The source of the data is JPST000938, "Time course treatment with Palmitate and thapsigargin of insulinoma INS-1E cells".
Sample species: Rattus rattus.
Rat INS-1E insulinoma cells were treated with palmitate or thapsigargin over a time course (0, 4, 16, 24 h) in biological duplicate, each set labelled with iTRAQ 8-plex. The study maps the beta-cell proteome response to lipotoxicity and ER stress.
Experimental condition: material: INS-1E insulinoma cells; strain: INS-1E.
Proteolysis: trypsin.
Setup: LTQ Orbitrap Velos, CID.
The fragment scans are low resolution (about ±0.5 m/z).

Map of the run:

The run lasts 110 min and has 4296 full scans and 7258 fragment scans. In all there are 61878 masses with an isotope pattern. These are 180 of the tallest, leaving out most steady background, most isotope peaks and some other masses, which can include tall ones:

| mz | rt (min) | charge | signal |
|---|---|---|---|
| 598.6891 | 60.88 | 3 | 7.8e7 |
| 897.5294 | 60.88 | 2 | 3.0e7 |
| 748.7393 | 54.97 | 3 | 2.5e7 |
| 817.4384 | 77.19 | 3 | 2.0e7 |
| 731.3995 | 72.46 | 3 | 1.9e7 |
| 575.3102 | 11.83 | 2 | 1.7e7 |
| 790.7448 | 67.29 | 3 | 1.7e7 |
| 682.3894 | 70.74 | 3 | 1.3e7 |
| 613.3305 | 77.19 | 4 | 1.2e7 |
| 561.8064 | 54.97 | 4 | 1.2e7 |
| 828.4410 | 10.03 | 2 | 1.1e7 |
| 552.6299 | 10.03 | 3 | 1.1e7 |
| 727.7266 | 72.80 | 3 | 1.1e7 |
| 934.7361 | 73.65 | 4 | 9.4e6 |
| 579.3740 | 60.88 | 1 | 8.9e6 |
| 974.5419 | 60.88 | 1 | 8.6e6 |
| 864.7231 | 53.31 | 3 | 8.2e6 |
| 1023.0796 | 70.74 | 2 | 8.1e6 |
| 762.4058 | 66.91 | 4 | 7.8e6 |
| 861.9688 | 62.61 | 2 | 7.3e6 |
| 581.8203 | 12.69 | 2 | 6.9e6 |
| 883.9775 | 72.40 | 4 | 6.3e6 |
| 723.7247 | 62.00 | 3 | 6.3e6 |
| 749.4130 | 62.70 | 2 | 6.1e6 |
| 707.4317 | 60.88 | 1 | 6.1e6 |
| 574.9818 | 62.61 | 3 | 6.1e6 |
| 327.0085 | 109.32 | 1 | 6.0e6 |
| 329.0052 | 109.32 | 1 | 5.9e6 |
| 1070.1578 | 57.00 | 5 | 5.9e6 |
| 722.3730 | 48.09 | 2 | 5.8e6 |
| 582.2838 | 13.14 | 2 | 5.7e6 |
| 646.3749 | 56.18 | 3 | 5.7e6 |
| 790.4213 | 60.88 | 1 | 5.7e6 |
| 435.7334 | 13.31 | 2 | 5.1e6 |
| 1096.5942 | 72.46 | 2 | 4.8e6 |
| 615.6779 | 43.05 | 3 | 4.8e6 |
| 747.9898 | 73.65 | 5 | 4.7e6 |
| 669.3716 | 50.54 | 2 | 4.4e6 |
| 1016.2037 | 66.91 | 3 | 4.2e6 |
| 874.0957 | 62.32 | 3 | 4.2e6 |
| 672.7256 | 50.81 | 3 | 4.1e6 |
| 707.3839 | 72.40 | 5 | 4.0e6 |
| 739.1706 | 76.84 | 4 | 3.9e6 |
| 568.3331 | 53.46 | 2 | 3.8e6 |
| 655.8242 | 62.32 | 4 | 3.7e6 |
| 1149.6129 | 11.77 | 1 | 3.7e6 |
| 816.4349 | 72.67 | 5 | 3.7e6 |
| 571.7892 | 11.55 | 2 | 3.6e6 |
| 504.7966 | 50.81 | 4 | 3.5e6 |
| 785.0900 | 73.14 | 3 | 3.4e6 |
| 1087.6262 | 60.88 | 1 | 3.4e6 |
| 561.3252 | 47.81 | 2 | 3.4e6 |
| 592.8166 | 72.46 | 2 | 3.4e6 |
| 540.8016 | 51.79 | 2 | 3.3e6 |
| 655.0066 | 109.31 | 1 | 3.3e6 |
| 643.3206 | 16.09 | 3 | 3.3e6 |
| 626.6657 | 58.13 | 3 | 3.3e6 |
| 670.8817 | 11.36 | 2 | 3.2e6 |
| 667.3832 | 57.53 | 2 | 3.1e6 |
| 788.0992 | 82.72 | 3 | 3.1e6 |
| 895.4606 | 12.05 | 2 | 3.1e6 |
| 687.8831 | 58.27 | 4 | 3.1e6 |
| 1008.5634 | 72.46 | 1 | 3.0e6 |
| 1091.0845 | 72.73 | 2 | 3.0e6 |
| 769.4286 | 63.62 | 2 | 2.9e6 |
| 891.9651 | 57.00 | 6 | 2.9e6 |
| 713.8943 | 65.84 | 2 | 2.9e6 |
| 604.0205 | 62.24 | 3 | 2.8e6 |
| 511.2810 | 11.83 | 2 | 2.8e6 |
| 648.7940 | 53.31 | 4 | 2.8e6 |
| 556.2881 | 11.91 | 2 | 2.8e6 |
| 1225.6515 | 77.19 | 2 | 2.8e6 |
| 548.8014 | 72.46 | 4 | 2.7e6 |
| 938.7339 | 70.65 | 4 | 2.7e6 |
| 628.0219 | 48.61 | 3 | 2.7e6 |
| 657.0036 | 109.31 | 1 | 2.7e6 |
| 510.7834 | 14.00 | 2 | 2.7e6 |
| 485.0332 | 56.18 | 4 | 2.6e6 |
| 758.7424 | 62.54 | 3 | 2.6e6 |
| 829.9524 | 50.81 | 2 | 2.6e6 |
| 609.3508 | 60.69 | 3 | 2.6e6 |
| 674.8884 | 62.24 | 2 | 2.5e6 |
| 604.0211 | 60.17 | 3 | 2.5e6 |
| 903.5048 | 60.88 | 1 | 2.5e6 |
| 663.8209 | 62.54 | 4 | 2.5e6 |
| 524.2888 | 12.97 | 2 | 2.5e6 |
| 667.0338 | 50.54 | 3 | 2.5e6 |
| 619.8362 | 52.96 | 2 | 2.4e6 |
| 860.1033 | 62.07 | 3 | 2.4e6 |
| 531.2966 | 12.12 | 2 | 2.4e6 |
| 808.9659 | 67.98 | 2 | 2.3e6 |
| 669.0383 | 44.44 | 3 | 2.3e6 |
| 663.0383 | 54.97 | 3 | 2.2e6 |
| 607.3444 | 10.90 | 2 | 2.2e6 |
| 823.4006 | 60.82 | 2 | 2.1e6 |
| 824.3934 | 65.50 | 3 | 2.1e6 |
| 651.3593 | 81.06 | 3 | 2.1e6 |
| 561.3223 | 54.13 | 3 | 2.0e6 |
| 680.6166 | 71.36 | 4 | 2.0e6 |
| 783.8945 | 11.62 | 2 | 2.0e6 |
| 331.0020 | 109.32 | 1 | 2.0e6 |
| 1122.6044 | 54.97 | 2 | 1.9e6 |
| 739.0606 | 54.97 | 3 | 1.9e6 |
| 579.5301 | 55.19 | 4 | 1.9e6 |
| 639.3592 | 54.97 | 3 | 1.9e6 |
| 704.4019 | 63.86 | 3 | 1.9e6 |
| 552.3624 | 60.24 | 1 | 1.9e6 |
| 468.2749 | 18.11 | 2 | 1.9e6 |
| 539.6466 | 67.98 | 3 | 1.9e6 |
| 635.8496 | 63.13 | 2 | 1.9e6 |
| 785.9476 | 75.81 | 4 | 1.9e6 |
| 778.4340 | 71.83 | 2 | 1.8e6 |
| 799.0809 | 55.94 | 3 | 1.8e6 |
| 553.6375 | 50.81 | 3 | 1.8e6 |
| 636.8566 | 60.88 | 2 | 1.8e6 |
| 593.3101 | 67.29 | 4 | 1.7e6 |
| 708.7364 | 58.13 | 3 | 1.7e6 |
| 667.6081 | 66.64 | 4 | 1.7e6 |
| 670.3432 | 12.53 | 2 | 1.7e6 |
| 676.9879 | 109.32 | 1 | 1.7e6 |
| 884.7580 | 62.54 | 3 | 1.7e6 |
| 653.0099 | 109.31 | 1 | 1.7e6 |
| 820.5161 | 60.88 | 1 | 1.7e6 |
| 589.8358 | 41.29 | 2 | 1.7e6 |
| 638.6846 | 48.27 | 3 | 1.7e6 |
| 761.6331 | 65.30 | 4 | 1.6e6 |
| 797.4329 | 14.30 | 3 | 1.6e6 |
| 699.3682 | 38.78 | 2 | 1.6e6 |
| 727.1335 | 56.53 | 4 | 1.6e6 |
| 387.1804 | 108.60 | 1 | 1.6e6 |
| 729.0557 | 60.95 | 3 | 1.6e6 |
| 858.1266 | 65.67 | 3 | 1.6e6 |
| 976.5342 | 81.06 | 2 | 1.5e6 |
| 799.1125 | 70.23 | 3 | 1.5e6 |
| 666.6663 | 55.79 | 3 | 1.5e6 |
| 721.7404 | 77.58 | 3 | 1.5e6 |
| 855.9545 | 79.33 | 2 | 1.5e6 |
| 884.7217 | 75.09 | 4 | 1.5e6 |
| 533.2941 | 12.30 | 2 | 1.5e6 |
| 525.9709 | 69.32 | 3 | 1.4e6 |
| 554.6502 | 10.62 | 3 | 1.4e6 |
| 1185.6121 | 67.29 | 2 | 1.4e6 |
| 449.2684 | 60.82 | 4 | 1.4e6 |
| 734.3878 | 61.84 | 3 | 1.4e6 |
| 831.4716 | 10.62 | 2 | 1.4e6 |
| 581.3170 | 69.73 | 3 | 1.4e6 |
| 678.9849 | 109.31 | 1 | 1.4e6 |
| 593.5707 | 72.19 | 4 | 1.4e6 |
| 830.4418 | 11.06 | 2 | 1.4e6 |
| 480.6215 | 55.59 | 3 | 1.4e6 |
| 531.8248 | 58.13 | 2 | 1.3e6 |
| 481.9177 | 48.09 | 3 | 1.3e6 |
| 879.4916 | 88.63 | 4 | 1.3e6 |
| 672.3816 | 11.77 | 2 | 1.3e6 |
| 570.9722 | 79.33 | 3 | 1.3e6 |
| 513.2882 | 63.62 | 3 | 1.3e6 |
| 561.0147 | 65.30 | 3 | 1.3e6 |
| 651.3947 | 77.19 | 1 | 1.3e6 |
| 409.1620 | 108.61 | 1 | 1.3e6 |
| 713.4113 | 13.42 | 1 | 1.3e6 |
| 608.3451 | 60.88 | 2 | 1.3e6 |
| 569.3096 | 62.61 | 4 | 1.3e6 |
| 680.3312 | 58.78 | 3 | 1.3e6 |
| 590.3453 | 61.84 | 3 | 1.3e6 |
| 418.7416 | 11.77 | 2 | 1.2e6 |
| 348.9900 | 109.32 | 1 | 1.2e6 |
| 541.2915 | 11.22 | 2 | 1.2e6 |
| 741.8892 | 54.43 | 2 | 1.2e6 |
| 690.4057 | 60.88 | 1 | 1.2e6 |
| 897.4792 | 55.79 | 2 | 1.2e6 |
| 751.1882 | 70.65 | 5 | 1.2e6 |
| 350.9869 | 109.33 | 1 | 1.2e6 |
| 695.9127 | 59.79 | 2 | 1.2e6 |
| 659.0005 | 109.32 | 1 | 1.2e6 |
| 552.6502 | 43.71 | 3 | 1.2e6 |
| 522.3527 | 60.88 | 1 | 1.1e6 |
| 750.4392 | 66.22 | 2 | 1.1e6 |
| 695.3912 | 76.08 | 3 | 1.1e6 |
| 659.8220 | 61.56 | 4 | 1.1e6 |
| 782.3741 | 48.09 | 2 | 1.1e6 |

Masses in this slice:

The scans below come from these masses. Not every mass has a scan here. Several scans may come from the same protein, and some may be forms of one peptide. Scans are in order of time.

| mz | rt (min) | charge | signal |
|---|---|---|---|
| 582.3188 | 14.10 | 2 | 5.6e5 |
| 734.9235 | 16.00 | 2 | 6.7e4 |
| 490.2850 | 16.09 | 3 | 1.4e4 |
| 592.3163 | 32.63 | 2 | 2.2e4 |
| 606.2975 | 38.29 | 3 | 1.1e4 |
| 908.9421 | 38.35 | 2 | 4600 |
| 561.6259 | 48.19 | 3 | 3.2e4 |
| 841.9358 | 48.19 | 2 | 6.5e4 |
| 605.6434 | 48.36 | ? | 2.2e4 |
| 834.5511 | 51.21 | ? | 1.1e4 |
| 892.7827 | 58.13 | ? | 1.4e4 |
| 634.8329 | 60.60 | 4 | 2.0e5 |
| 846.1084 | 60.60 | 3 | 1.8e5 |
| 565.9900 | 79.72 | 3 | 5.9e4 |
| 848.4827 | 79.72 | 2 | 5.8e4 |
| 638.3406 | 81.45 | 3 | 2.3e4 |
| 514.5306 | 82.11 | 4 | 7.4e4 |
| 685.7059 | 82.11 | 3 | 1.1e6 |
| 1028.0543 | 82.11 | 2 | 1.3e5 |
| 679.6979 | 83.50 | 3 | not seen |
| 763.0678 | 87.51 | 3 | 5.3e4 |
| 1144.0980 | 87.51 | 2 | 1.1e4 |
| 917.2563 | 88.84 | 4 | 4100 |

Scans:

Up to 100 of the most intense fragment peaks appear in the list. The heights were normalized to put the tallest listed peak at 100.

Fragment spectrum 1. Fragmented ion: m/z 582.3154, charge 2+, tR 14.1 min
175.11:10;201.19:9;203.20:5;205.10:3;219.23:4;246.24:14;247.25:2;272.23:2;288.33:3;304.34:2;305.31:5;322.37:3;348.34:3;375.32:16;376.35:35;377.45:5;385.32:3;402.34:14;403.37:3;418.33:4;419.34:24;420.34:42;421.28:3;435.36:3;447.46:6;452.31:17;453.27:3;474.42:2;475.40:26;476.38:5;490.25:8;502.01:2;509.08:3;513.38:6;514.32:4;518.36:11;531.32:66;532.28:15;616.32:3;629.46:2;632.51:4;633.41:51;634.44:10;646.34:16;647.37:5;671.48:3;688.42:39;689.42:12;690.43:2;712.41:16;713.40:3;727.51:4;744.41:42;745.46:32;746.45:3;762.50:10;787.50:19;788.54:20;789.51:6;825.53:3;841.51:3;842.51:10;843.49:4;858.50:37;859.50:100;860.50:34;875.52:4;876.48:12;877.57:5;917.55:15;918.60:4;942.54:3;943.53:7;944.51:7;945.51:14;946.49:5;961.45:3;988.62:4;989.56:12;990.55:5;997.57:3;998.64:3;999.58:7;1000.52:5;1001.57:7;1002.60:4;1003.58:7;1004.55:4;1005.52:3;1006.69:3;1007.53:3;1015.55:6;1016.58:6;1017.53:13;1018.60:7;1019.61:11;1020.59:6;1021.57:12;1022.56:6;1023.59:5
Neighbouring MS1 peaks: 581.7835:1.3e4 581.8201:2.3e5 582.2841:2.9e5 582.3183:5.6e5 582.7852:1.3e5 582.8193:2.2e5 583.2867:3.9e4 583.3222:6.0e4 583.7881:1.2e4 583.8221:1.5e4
Fragment annotation: y1 +R (175.11) | y2 +I (288.33) | y3 +N (402.34) | y4 +E (531.32) | y5 +D (646.34) | y6 +V (745.46) | b1 +(itraq8)-N (419.34) | b2 +V (518.36) | b3 +D (633.41) | b4 +E (762.50) | b5 +N (876.48) | b6 +I (989.56) | y4-H2O (513.38) | y6-H2O (727.51) | b3-NH3 (616.32) | b4-H2O (744.41) | b5-H2O (858.50) | b5-NH3 (859.50) | a2 (490.25) | y3 isotope (403.37) | y4 isotope (532.28) | b3 isotope (634.44) | y5 isotope (647.37) | y6 isotope (746.45) | b5-NH3 isotope (860.50) | b5 isotope (877.57) | b6 isotope (990.55)
Peptide candidates:
* (itraq8)-NVDENIR: 0.80
* something unlisted: 0.20
Source protein: Pinin (Pnn, D3ZAY8, Rattus norvegicus), if the peptide is right

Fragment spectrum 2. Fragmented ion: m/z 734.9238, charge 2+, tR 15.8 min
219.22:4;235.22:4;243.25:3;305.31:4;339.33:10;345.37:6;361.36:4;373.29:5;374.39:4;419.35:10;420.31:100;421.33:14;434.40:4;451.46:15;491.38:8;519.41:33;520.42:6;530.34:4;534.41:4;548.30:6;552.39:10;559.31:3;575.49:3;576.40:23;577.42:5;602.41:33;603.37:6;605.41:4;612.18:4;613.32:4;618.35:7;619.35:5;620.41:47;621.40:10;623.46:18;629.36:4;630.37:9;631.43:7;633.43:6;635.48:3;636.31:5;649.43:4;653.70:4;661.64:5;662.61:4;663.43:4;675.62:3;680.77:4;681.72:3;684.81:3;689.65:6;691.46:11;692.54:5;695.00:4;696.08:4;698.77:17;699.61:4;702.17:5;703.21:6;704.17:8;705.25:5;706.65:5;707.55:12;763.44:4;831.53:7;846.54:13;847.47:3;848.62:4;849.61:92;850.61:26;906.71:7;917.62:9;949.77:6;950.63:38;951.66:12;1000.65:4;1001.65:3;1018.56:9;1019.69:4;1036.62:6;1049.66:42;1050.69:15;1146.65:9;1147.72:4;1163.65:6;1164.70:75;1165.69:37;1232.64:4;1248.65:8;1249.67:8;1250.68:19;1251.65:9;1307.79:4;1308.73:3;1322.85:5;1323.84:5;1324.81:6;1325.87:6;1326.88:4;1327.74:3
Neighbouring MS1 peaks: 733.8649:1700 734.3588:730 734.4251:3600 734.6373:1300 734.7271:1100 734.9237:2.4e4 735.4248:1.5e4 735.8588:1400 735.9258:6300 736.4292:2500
Fragment annotation: y1 +K(itraq8) (451.46) | y2 +T (552.39) | y3 +A (623.46) | y5 +PE (849.61) | y6 +T (950.63) | y7 +V (1049.66) | b1 +(itraq8)-D (420.31) | b2 +V (519.41) | b3 +T (620.41) | b5 +PE (846.54) | b6 +A (917.62) | b7 +T (1018.56) | y1-NH3 (434.40) | y2-H2O (534.41) | y5-H2O (831.53) | b3-H2O (602.41) | b7-H2O (1000.65) | a2 (491.38) | b1 isotope (421.33) | b2 isotope (520.42) | b3-H2O isotope (603.37) | b3 isotope (621.40) | b5 isotope (847.47) | y5 isotope (850.61) | y6 isotope (951.66) | b7-H2O isotope (1001.65) | b7 isotope (1019.69) | y7 isotope (1050.69)
Peptide candidates:
* (itraq8)-DVTPEATK(itraq8): 0.99
Source protein: Isoform 2 of Gephyrin (Gphn, Q03555-3, Rattus norvegicus) (or a close relative)

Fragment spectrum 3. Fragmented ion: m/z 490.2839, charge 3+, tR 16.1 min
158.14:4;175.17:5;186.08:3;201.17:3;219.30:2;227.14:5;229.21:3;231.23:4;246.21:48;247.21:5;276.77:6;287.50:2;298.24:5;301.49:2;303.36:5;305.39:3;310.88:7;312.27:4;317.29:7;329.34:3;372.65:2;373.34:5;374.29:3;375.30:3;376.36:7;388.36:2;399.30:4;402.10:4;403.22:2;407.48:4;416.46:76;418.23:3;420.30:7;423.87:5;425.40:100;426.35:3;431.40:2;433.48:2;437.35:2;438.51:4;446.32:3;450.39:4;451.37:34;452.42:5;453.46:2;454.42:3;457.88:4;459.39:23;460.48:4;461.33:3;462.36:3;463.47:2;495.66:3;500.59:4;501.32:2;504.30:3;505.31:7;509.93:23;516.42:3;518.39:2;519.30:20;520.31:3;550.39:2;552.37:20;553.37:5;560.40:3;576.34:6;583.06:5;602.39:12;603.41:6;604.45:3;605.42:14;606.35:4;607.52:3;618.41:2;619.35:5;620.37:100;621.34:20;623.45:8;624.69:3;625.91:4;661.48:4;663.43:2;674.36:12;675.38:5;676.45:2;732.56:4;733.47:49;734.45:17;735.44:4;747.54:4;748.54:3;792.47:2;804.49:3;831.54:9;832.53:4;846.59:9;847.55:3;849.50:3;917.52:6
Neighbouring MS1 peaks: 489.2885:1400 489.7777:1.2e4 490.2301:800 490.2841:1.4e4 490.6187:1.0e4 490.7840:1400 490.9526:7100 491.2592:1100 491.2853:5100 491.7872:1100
Same neutral mass as scan 2, in a different charge state and at about the same time. The peaks in common include scan 2's b2, b3, b5, b6, y1, y2, y3 and y5.
Fragment annotation: y1 +K(itraq8) (451.37) | y2 +T (552.37) | y3 +A (623.45) | y5 +PE (849.50) | y5(2+) (425.40) | b1 +(itraq8)-D (420.30) | b2 +V (519.30) | b3 +T (620.37) | b5 +PE (846.59) | b6 +A (917.52) | b6(2+) (459.39) | b7(2+) +T (509.93) | y3-H2O (605.42) | y5-H2O (831.54) | y5-H2O(2+) (416.46) | b3-H2O (602.39) | y1 isotope (452.42) | b2 isotope (520.31) | y2 isotope (553.37) | b3-H2O isotope (603.41) | y3-H2O isotope (606.35) | b3 isotope (621.34) | b5 isotope (847.55)
Peptide candidates:
* (itraq8)-DVTPEATK(itraq8): 0.99
Source protein: Isoform 2 of Gephyrin (Gphn, Q03555-3, Rattus norvegicus) (or a close relative)

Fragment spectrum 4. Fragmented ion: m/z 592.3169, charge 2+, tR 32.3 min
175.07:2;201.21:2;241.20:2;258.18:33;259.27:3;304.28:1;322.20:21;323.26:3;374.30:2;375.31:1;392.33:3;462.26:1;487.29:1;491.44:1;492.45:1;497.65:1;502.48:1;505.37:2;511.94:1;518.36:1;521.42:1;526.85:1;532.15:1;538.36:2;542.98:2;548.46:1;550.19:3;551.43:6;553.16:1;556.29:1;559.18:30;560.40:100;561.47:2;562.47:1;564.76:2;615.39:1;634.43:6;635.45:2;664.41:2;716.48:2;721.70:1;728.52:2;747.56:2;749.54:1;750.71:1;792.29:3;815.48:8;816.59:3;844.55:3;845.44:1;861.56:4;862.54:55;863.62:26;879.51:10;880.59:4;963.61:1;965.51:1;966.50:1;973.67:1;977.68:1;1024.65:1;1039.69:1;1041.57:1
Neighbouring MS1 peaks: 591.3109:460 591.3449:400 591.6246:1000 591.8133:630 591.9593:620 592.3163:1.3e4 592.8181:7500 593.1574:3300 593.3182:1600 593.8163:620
Fragment annotation: y2 +M(ox)R (322.20) | y4 +LD (550.19) | y6 +IE (792.29) | b1 +(itraq8)-S (392.33) | b2 +I (505.37) | b3 +E (634.43) | b5 +LD (862.54) | b5-H2O (844.55) | b3 isotope (635.45) | b5-H2O isotope (845.44) | b5 isotope (863.62)
Peptide candidates:
* (itraq8)-SIELDM(ox)R: 0.99
Source protein: Biogenesis of lysosome-related organelles complex 1 subunit 1 (Bloc1s1, D3ZKU7, Rattus norvegicus)

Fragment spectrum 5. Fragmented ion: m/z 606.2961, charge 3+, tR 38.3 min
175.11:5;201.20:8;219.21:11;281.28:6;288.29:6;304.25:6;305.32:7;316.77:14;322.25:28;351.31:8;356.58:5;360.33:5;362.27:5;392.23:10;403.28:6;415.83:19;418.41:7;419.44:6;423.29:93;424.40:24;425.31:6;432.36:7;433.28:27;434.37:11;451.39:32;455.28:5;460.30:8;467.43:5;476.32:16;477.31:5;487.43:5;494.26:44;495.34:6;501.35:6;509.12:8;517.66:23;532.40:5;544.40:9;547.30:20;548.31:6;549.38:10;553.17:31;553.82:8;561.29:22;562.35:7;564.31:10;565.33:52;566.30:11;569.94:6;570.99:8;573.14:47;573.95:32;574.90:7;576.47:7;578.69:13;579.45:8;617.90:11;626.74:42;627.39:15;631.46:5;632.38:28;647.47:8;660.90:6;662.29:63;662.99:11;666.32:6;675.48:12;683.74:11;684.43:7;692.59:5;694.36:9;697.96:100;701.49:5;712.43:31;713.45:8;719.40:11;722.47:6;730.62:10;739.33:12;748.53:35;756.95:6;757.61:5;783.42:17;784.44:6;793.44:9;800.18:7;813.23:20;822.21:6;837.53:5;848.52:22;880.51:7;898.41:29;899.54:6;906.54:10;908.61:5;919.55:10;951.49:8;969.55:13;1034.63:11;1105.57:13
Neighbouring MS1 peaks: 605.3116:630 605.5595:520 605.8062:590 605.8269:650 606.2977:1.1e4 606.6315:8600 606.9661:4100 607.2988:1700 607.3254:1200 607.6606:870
Fragment annotation: y1 +R (175.11) | y2 +F (322.25) | y3 +T (423.29) | y4 +A (494.26) | y5 +A (565.33) | y6 +M(ox) (712.43) | y7 +A (783.42) | y7(2+) (392.23) | y8 +D (898.41) | y9 +A (969.55) | b1 +(itraq8)-Q (433.28) | b2 +Q (561.29) | b3 +A (632.38) | b4 +S (719.40) | b5 +E (848.52) | b6 +A (919.55) | b7 +D (1034.63) | b7(2+) (517.66) | b8 +A (1105.57) | b8(2+) (553.17) | b9(2+) +M(ox) (626.74) | b10(2+) +A (662.29) | b11(2+) +A (697.96) | b12(2+) +T (748.53) | y5-H2O (547.30) | y6-H2O (694.36) | y9-H2O (951.49) | b4-H2O (701.49) | b9-H2O(2+) (617.90) | b12-H2O(2+) (739.33) | y4-H2O or y9-H2O(2+) (476.32) | b8-H2O(2+) or b2-NH3 (544.40) | y3 isotope (424.40) | b1 isotope (434.37) | y4 isotope (495.34) | b2 isotope (562.35) | y5 isotope (566.30) | y6 isotope (713.45) | y7 isotope (784.44) | y8 isotope (899.54)
Peptide candidates:
* (itraq8)-QQASEADAM(ox)AATFR: 0.99
Source protein: Galactose-1-phosphate uridylyltransferase (Galt, P43424, Rattus norvegicus)

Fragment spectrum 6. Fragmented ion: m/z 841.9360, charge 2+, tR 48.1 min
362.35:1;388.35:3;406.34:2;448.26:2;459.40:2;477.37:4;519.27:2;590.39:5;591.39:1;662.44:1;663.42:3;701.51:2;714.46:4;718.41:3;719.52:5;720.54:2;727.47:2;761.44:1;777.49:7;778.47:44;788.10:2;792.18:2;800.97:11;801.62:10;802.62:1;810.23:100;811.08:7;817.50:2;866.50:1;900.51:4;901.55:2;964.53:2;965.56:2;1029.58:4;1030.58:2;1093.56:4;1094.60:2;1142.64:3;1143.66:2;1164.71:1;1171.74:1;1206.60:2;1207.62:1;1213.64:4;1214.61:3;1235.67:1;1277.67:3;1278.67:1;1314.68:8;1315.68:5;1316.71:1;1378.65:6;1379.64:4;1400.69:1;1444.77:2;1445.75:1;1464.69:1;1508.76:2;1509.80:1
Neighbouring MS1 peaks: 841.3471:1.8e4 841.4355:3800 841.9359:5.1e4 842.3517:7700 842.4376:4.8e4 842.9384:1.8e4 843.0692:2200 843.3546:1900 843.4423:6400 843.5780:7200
Fragment annotation: y4 (448.26) | y5 +A (519.27) | y7 +QA (718.41) | y8 +V (817.50) | y11 +LEM(ox) (1206.60) | y12 +A (1277.67) | b1 +(itraq8)-T (406.34) | b2 +A (477.37) | b4 +LE (719.52) | b6 +M(ox)V (965.56) | b8 +QA (1164.71) | b4 isotope (720.54) | y11 isotope (1207.62) | y12 isotope (1278.67)
Peptide candidates:
* (itraq8)-TALEM(ox)VQAAGTDR: 0.90
Source protein: DNA-directed RNA polymerases I and III subunit RPAC2 (Polr1d, A0A8I6AK96, Rattus norvegicus)

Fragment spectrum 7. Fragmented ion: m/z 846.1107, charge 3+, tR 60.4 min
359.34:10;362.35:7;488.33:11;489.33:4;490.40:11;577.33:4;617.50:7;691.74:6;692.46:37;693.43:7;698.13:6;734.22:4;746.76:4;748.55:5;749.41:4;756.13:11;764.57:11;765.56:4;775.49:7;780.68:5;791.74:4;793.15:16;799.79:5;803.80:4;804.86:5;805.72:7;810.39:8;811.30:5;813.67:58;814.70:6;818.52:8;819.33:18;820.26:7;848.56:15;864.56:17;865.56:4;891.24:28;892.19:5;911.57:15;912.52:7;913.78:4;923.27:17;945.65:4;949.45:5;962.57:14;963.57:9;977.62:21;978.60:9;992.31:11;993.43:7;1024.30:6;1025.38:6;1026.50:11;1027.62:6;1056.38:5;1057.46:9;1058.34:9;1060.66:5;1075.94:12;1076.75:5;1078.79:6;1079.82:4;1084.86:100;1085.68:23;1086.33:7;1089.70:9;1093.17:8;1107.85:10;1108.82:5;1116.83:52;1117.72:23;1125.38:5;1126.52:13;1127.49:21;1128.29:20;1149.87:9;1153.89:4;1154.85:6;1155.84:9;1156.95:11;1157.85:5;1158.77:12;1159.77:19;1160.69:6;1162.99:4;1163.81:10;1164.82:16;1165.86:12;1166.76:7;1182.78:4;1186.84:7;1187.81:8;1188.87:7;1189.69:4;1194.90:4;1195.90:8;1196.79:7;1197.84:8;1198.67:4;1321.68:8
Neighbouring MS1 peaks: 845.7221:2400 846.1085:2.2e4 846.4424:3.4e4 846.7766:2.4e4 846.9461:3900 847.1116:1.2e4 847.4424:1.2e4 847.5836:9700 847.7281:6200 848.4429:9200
Fragment annotation: y3 +ALR (359.34) | y4 +E (488.33) | y5 +E (617.50) | y6 +F (764.57) | y7 +M(ox) (911.57) | y8 +D (1026.50) | y10(2+) +TK(itraq8) (780.68) | y13(2+) +TAI (923.27) | y15(2+) +SD (1024.30) | b1 +(itraq8)-G (362.35) | b2 +Q (490.40) | b3 +S (577.33) | b4 +D (692.46) | b6 +TA (864.56) | b7 +I (977.62) | b8 +T (1078.79) | b9(2+) +K(itraq8) (756.13) | b10(2+) +D (813.67) | b14(2+) (1089.70) | b5-H2O (775.49) | b8-H2O (1060.66) | y4 isotope (489.33) | b4 isotope (693.43) | y6 isotope (765.56) | b6 isotope (865.56) | y7 isotope (912.52) | b7 isotope (978.60) | y8 isotope (1027.62) | b8 isotope (1079.82)
Peptide candidates:
* (itraq8)-GQSDTAITK(itraq8)DM(ox)FEEALR: 0.99
Source protein: DNA replication licensing factor MCM4 (Mcm4, A6JSR9, Rattus norvegicus)

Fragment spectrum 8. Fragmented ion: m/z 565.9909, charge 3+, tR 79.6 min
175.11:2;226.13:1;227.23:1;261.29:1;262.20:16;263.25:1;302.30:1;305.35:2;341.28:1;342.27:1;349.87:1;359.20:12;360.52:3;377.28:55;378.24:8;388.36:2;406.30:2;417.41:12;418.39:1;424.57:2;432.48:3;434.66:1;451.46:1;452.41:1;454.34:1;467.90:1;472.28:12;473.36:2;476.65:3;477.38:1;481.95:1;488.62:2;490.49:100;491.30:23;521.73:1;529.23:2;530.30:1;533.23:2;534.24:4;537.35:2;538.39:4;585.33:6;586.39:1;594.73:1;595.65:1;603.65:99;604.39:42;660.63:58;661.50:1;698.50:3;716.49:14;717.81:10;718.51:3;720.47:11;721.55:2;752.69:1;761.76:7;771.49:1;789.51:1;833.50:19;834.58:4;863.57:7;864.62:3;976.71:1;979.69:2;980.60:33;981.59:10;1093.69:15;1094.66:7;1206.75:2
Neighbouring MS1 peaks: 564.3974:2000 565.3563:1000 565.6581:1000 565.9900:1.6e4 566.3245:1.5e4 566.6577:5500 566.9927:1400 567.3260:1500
Fragment annotation: y2 +SR (262.20) | y3 +D (377.28) | y4 +L (490.49) | y6 +LL (716.49) | y7 +F (863.57) | y7(2+) (432.48) | b2 +(itraq8)-TQ (534.24) | b4 +GE (720.47) | b5 +L (833.50) | b5(2+) (417.41) | b6 +F (980.60) | b7 +L (1093.69) | b8 +L (1206.75) | b9(2+) +L (660.63) | b10(2+) +D (717.81) | b11(2+) +S (761.76) | y4-H2O (472.28) | y5-H2O (585.33) | y6-H2O (698.50) | b7-H2O(2+) (538.39) | y3-H2O or y6(2+) (359.20) | b8(2+) or y5 (603.65) | y4-H2O isotope (473.36) | y4 isotope (491.30) | y5-H2O isotope (586.39) | b4 isotope (721.55) | b5 isotope (834.58) | y7 isotope (864.62) | b6 isotope (981.59) | b7 isotope (1094.66)
Peptide candidates:
* (itraq8)-TQGELFLLLDSR: 0.99
Source protein: SKI2 subunit of superkiller complex (Skic2, A0ABK0KVJ4, Rattus norvegicus)

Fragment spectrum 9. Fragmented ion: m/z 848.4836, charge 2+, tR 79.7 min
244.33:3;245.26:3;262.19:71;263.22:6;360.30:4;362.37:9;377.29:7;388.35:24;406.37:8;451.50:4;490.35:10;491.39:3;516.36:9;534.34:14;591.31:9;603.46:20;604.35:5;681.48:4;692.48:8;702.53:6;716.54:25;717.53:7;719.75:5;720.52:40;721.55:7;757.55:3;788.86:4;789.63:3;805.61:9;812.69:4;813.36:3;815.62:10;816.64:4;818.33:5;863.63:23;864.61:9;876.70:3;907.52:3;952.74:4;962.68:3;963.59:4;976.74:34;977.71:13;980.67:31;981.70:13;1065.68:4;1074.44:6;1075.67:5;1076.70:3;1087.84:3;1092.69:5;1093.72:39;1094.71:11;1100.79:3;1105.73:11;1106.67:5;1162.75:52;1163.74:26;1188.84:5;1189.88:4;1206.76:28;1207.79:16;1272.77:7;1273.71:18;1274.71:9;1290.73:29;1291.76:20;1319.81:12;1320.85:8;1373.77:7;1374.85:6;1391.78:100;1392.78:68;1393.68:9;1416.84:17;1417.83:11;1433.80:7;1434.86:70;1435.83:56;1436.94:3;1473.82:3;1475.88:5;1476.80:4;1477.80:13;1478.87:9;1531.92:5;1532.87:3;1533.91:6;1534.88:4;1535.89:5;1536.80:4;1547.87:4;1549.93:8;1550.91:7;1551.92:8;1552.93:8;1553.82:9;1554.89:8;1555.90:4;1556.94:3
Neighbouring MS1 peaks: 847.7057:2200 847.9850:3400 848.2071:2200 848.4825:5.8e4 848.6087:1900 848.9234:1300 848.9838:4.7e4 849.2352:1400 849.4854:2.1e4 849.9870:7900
The same neutral mass as scan 8, in a different charge state and at about the same time. Recurring here: scan 8's b6, b7, b8, y2, y3, y4, y6 and y7.
Fragment annotation: y2 +SR (262.19) | y3 +D (377.29) | y4 +L (490.35) | y5 +L (603.46) | y6 +L (716.54) | y7 +F (863.63) | y8 +L (976.74) | y9 +E (1105.73) | y10 +G (1162.75) | y11 +Q (1290.73) | b1 +(itraq8)-T (406.37) | b2 +Q (534.34) | b3 +G (591.31) | b4 +E (720.52) | b6 +LF (980.67) | b7 +L (1093.72) | b8 +L (1206.76) | b9 +L (1319.81) | b10 +D (1434.86) | y2-H2O (244.33) | y3-NH3 (360.30) | y11-H2O (1272.77) | y11-NH3 (1273.71) | b2-H2O (516.36) | b4-H2O (702.53) | b5-H2O (815.62) | b6-H2O (962.68) | b6-NH3 (963.59) | b8-H2O (1188.84) | b10-H2O (1416.84) | a4 (692.48) | a5 (805.61) | a7 (1065.68) | y4 isotope (491.39) | y5 isotope (604.35) | y6 isotope (717.53) | b4 isotope (721.55) | y7 isotope (864.61) | y8 isotope (977.71) | b6 isotope (981.70) | b7 isotope (1094.71) | y9 isotope (1106.67) | y10 isotope (1163.74) | b8 isotope (1207.79) | y11-NH3 isotope (1274.71) | y11 isotope (1291.76) | b9 isotope (1320.85) | b10-H2O isotope (1417.83) | b10 isotope (1435.83)
Peptide candidates:
* (itraq8)-TQGELFLLLDSR: 0.99
Source protein: SKI2 subunit of superkiller complex (Skic2, A0ABK0KVJ4, Rattus norvegicus)

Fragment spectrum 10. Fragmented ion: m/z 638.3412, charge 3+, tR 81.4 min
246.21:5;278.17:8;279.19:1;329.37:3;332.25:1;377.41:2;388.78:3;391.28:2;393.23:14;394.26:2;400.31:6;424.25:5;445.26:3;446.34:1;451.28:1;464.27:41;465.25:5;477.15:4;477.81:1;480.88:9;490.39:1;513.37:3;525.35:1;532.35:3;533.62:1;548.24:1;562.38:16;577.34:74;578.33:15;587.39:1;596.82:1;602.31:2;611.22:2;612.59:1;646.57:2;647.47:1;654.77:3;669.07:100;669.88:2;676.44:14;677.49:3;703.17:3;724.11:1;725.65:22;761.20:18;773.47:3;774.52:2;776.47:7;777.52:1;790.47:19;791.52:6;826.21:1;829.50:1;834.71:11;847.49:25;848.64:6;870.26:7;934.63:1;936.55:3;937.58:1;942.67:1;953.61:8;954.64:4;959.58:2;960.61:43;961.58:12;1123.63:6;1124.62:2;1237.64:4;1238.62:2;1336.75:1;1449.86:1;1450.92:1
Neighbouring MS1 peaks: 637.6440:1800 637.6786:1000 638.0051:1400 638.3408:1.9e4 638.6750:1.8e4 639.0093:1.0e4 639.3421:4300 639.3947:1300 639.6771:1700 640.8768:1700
Fragment annotation: y2 +AR (246.21) | y3 +M(ox) (393.23) | y4 +A (464.27) | y5 +I (577.34) | y6 +V (676.44) | y7 +N (790.47) | y8 +Y (953.61) | y8(2+) (477.15) | b3 +(itraq8)-GGL (532.35) | b5(2+) +DE (388.78) | b6 +A (847.49) | b6(2+) (424.25) | b7 +L (960.61) | b7(2+) (480.88) | b8 +Y (1123.63) | b8(2+) (562.38) | b9 +N (1237.64) | b10 +V (1336.75) | b10(2+) (669.07) | b11 +I (1449.86) | b11(2+) (725.65) | b12(2+) +A (761.20) | b13(2+) +M(ox) (834.71) | b14(2+) +A (870.26) | y7-NH3 (773.47) | y8-NH3 (936.55) | y3 isotope (394.26) | y4 isotope (465.25) | y5 isotope (578.33) | y6 isotope (677.49) | y7 isotope (791.52) | b6 isotope (848.64) | y8-NH3 isotope (937.58) | y8 isotope (954.64) | b7 isotope (961.58) | b8 isotope (1124.62) | b9 isotope (1238.62) | b11 isotope (1450.92)
Peptide candidates:
* (itraq8)-GGLDEALYNVIAM(ox)AR: 0.99
Source protein: SECIS binding protein 2-like (Secisbp2l, D4A7V0, Rattus norvegicus)

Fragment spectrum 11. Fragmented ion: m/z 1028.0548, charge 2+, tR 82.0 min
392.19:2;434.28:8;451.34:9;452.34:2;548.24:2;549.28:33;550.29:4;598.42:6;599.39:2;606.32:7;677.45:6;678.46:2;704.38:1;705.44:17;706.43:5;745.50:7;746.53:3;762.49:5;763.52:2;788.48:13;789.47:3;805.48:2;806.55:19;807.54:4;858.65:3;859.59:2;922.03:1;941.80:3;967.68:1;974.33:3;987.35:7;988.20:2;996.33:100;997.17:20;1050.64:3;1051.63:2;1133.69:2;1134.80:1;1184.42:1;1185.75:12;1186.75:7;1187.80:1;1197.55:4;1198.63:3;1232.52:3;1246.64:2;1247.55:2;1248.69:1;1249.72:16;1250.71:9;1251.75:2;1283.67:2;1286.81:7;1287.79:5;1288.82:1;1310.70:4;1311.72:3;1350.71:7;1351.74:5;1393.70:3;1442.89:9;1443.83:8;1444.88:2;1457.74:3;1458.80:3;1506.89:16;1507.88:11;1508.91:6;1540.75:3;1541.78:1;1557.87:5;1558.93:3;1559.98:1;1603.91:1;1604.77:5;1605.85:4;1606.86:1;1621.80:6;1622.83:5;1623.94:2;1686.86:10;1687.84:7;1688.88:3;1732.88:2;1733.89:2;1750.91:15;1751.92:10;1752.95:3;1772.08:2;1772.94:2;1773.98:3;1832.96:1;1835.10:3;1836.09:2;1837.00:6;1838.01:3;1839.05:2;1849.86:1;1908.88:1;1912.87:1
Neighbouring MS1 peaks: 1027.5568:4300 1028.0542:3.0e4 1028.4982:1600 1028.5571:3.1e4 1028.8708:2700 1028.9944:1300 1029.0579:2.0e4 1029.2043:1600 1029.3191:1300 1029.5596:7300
Fragment annotation: y1 +K(itraq8) (451.34) | y2 +F (598.42) | y3 +F (745.50) | y4 +I (858.65) | y7 +PFM(ox) (1249.72) | y8 +T (1350.71) | y10 +GV (1506.89) | y11 +D (1621.80) | b2 +(itraq8)-ED (549.28) | b3 +G (606.32) | b4 +V (705.44) | b5 +T (806.55) | b7 +PF (1050.64) | b8 +M(ox) (1197.55) | b9 +I (1310.70) | b10 +F (1457.74) | b11 +F (1604.77) | y11-H2O (1603.91) | b5-H2O (788.48) | a4 (677.45) | y1 isotope (452.34) | b2 isotope (550.29) | y2 isotope (599.39) | b4 isotope (706.43) | y3 isotope (746.53) | b5-H2O isotope (789.47) | b5 isotope (807.54) | y4 isotope (859.59) | b7 isotope (1051.63) | b8 isotope (1198.63) | y7 isotope (1250.71) | b9 isotope (1311.72) | y8 isotope (1351.74) | b10 isotope (1458.80) | y10 isotope (1507.88) | b11 isotope (1605.85) | y11 isotope (1622.83)
Peptide candidates:
* (itraq8)-EDGVTPFM(ox)IFFK(itraq8): 0.99
Source protein: Translationally-controlled tumor protein (Tpt1, P63029, Rattus norvegicus)

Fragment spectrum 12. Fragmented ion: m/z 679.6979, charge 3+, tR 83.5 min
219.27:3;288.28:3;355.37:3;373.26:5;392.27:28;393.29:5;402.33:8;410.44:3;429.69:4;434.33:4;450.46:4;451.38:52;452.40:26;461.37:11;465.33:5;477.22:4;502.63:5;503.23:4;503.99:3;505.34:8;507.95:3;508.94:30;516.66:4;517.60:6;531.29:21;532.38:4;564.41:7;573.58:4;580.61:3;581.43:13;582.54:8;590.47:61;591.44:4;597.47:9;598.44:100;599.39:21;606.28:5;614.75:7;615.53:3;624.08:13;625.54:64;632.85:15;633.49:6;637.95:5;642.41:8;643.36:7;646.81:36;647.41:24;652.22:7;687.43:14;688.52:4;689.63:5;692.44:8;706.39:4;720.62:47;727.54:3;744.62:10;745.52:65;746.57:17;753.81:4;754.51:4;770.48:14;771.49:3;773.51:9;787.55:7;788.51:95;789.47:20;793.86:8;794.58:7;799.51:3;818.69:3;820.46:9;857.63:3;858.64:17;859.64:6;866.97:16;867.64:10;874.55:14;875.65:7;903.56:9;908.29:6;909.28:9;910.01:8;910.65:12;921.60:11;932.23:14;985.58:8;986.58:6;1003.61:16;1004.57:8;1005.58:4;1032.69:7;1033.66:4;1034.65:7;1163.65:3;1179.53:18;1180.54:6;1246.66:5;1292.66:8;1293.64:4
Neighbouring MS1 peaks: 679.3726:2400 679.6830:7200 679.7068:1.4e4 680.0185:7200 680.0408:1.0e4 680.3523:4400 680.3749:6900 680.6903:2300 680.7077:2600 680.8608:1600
Compared with scan 11, this peptide measures about 18.02 Da lighter. Shared peaks include scan 11's y1, y2, y3 and y4. Shifted by that mass: that scan's b2 to 531.29, b4 to 687.43, b5 to 788.51, b7 to 1032.69, b8 to 1179.53.
Fragment annotation: y1 +K(itraq8) (451.38) | y2 +F (598.44) | y3 +F (745.52) | y4 +I (858.64) | y7(2+) +PFM(ox) (625.54) | b2 +(itraq8)-ED(-h2o) (531.29) | b4 +GV (687.43) | b5 +T (788.51) | b7 +PF (1032.69) | b8 +M(ox) (1179.53) | b8(2+) (590.47) | b9 +I (1292.66) | b9(2+) (646.81) | b10(2+) +F (720.62) | y3-H2O (727.54) | b5-H2O (770.48) | y2-NH3 or b8-H2O(2+) (581.43) | b2 isotope (532.38) | y2 isotope (599.39) | b4 isotope (688.52) | y3 isotope (746.57) | b5-H2O isotope (771.49) | b5 isotope (789.47) | y4 isotope (859.64) | b7 isotope (1033.66) | b8 isotope (1180.54) | b9 isotope (1293.64)
Peptide candidates:
* (itraq8)-ED(-h2o)GVTPFM(ox)IFFK(itraq8): 0.60
* (itraq8)-E(-h2o)DGVTPFM(ox)IFFK(itraq8): 0.20
* (itraq8)-EDGVT(-h2o)PFM(ox)IFFK(itraq8): 0.10
Source protein: Translationally-controlled tumor protein (Tpt1, P63029, Rattus norvegicus)

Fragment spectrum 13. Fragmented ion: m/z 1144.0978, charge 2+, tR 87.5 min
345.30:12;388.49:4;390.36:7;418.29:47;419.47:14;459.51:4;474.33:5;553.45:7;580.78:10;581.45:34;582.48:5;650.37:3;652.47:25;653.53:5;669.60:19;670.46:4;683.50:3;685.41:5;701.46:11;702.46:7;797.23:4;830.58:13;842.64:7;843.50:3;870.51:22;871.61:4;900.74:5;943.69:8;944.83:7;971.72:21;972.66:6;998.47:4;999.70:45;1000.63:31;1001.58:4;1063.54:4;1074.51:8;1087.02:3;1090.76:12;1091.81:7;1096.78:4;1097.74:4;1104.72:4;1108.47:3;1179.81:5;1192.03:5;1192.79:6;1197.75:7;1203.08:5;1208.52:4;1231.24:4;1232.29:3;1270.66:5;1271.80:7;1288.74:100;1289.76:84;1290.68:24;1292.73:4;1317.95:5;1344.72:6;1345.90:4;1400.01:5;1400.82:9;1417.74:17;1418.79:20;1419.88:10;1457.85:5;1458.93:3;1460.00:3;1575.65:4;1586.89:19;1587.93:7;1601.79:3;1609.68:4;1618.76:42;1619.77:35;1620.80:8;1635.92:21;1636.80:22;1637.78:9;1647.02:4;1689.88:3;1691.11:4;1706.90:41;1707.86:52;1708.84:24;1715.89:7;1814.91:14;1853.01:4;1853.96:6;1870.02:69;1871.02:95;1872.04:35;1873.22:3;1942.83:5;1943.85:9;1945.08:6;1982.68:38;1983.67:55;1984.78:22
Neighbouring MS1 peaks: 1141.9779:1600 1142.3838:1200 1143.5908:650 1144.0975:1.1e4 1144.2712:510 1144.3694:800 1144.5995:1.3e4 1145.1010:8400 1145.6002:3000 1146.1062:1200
Fragment annotation: y3 +GIR (345.30) | y4 +E (474.33) | y6 +QV (701.46) | y7 +E (830.58) | y8 +L (943.69) | y9 +F (1090.76) | y11 +PT (1288.74) | y12 +E (1417.74) | y13 +W(diox) (1635.92) | y14 +A (1706.90) | y15 +Y (1870.02) | b1 +(itraq8)-L (418.29) | b2 +Y (581.45) | b3 +A (652.47) | b4 +W(diox) (870.51) | b5 +E (999.70) | b6 +P (1096.78) | b7 +T (1197.75) | b8 +F (1344.72) | b9 +L (1457.85) | b10 +E (1586.89) | y6-H2O (683.50) | y11-H2O (1270.66) | y11-NH3 (1271.80) | y12-NH3 (1400.82) | y14-NH3 (1689.88) | y15-NH3 (1853.01) | b7-H2O (1179.81) | a1 (390.36) | a2 (553.45) | a4 (842.64) | a5 (971.72) | b1 isotope (419.47) | b2 isotope (582.48) | b3 isotope (653.53) | b4 isotope (871.61) | b5 isotope (1000.63) | y9 isotope (1091.81) | y11 isotope (1289.76) | b8 isotope (1345.90) | b9 isotope (1458.93) | b10 isotope (1587.93) | y13 isotope (1636.80) | y14 isotope (1707.86) | y15-NH3 isotope (1853.96) | y15 isotope (1871.02)
Peptide candidates:
* (itraq8)-LYAW(diox)EPTFLEQVEGIR: 0.90
Source protein: ATP-binding cassette sub-family C member 3 (Abcc3, O88563, Rattus norvegicus)

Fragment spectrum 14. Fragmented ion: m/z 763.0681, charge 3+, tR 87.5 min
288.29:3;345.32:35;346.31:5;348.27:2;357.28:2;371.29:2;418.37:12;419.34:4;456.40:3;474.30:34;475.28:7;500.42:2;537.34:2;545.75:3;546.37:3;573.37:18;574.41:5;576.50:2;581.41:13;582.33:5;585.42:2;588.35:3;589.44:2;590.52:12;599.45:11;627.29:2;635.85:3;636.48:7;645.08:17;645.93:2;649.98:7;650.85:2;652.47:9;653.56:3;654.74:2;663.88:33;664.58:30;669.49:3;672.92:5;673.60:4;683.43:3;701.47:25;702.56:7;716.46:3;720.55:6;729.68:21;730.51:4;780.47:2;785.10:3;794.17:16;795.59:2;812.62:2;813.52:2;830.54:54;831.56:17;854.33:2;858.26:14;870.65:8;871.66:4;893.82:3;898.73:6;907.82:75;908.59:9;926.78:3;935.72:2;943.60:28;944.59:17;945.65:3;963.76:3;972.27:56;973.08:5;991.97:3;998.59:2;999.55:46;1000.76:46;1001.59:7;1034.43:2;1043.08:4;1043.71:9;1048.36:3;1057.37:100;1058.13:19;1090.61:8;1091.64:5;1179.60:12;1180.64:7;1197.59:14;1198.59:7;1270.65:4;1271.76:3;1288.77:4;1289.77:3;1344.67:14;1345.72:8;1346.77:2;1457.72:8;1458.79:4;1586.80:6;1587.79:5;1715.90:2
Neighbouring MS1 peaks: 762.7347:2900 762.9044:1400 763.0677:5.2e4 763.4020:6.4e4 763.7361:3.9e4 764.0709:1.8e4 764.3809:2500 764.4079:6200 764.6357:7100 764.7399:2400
Same neutral mass as scan 13, in a different charge state and at about the same time. Recurring here: scan 13's b10, y3, y4, y6, y7, y8, y9 and y11.
Fragment annotation: y2 +IR (288.29) | y3 +G (345.32) | y4 +E (474.30) | y5 +V (573.37) | y6 +Q (701.47) | y7 +E (830.54) | y8 +L (943.60) | y9 +F (1090.61) | y9(2+) (545.75) | y11 +PT (1288.77) | y11(2+) (645.08) | y15(2+) (935.72) | b1 +(itraq8)-L (418.37) | b2 +Y (581.41) | b3 +A (652.47) | b4 +W(diox) (870.65) | b5 +E (999.55) | b7 +PT (1197.59) | b7(2+) (599.45) | b8 +F (1344.67) | b8(2+) (672.92) | b9 +L (1457.72) | b9(2+) (729.68) | b10 +E (1586.80) | b10(2+) (794.17) | b11(2+) +Q (858.26) | b12(2+) +V (907.82) | b13(2+) +E (972.27) | b14(2+) +G (1000.76) | b15(2+) +I (1057.37) | y4-H2O (456.40) | y6-H2O (683.43) | b7-H2O (1179.60) | b8-H2O(2+) (663.88) | b9-H2O(2+) (720.55) | b1 isotope (419.34) | y4 isotope (475.28) | y5 isotope (574.41) | b2 isotope (582.33) | b3 isotope (653.56) | y6 isotope (702.56) | y7 isotope (831.56) | b4 isotope (871.66) | y8 isotope (944.59) | y9 isotope (1091.64) | b7-H2O isotope (1180.64) | b7 isotope (1198.59) | y11 isotope (1289.77) | b8 isotope (1345.72) | b9 isotope (1458.79) | b10 isotope (1587.79)
Peptide candidates:
* (itraq8)-LYAW(diox)EPTFLEQVEGIR: 0.90
Source protein: ATP-binding cassette sub-family C member 3 (Abcc3, O88563, Rattus norvegicus)

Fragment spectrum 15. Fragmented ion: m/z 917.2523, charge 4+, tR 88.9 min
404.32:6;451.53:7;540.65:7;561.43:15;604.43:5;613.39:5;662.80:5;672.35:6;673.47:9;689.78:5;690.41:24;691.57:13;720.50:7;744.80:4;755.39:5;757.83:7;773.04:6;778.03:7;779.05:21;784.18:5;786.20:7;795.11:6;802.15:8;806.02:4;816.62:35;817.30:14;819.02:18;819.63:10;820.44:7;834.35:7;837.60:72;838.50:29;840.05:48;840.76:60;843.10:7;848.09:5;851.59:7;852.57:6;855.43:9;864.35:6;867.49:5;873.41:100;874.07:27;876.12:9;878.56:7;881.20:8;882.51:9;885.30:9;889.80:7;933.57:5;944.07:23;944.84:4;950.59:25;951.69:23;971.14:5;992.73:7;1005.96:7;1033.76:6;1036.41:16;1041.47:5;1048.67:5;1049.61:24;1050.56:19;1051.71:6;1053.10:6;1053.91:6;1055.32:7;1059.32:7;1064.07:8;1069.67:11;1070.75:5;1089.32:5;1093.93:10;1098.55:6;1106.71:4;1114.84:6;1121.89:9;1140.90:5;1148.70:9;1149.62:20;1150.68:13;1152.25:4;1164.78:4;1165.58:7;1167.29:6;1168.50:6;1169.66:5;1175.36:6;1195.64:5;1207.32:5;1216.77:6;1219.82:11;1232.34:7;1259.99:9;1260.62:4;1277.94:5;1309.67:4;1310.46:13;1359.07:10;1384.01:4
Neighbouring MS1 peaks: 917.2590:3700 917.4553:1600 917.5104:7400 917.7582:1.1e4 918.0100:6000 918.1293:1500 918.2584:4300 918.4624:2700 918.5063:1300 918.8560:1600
Fragment annotation: y5 (561.43) | y6 +E (690.41) | y7 +F (837.60) | y8 +L (950.59) | y9 +V (1049.61) | y10 +V (1148.70) | y11 +A (1219.82) | b1 +(itraq8)-V (404.32) | b12(3+) (779.05) | b13(3+) +L (816.62) | b14(2+) +A (1259.99) | b15(3+) +V (873.41) | b16(2+) +V (1359.07) | b20(3+) (1069.67) | y6-NH3 (673.47) | y8-NH3 (933.57) | b2-NH3 (819.63) | y6 isotope (691.57) | y7 isotope (838.50) | y9 isotope (1050.56)
Peptide candidates:
* (itraq8)-VK(itraq8)EDEDDK(itraq8)TVM(ox)DLAVVLFETATLR: 0.99
Source protein: Endoplasmin (Hsp90b1, Q66HD0, Rattus norvegicus)

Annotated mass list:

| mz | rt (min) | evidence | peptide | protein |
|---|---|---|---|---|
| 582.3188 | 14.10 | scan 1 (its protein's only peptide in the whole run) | (itraq8)-NVDENIR (uncertain) | Pnn, if the peptide is right (rests on one peptide) |
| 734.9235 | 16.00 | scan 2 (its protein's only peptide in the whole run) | (itraq8)-DVTPEATK(itraq8) | Gphn (or a close relative) (rests on one peptide) |
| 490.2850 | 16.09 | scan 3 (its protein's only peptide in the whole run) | (itraq8)-DVTPEATK(itraq8) | Gphn (or a close relative) (rests on one peptide) |
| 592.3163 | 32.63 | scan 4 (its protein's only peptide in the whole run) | (itraq8)-SIELDM(ox)R | Bloc1s1 (rests on one peptide) |
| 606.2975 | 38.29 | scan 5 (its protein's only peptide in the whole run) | (itraq8)-QQASEADAM(ox)AATFR | Galt (rests on one peptide) |
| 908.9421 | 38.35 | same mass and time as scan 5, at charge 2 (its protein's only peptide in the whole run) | (itraq8)-QQASEADAM(ox)AATFR | Galt (rests on one peptide) |
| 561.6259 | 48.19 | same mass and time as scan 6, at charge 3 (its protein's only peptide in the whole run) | (itraq8)-TALEM(ox)VQAAGTDR | Polr1d (rests on one peptide) |
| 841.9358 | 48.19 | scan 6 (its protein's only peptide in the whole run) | (itraq8)-TALEM(ox)VQAAGTDR | Polr1d (rests on one peptide) |
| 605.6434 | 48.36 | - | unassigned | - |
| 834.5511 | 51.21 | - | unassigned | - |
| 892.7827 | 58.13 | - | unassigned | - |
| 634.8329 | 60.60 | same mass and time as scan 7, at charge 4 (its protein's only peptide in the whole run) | (itraq8)-GQSDTAITK(itraq8)DM(ox)FEEALR | Mcm4 (rests on one peptide) |
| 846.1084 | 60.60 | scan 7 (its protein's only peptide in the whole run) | (itraq8)-GQSDTAITK(itraq8)DM(ox)FEEALR | Mcm4 (rests on one peptide) |
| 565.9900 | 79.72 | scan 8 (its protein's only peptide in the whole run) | (itraq8)-TQGELFLLLDSR | Skic2 (rests on one peptide) |
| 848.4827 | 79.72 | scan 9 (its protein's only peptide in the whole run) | (itraq8)-TQGELFLLLDSR | Skic2 (rests on one peptide) |
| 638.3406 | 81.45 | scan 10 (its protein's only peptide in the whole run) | (itraq8)-GGLDEALYNVIAM(ox)AR | Secisbp2l (rests on one peptide) |
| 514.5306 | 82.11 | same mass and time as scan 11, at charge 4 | (itraq8)-EDGVTPFM(ox)IFFK(itraq8) | Tpt1 |
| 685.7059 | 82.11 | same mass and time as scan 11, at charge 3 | (itraq8)-EDGVTPFM(ox)IFFK(itraq8) | Tpt1 |
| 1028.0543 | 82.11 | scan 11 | (itraq8)-EDGVTPFM(ox)IFFK(itraq8) | Tpt1 |
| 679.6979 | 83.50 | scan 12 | (itraq8)-ED(-h2o)GVTPFM(ox)IFFK(itraq8) (site uncertain) | Tpt1 |
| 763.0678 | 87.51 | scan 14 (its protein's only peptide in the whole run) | (itraq8)-LYAW(diox)EPTFLEQVEGIR | Abcc3 (rests on one peptide) |
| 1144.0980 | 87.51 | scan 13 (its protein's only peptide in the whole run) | (itraq8)-LYAW(diox)EPTFLEQVEGIR | Abcc3 (rests on one peptide) |
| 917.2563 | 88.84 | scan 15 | (itraq8)-VK(itraq8)EDEDDK(itraq8)TVM(ox)DLAVVLFETATLR | Hsp90b1 |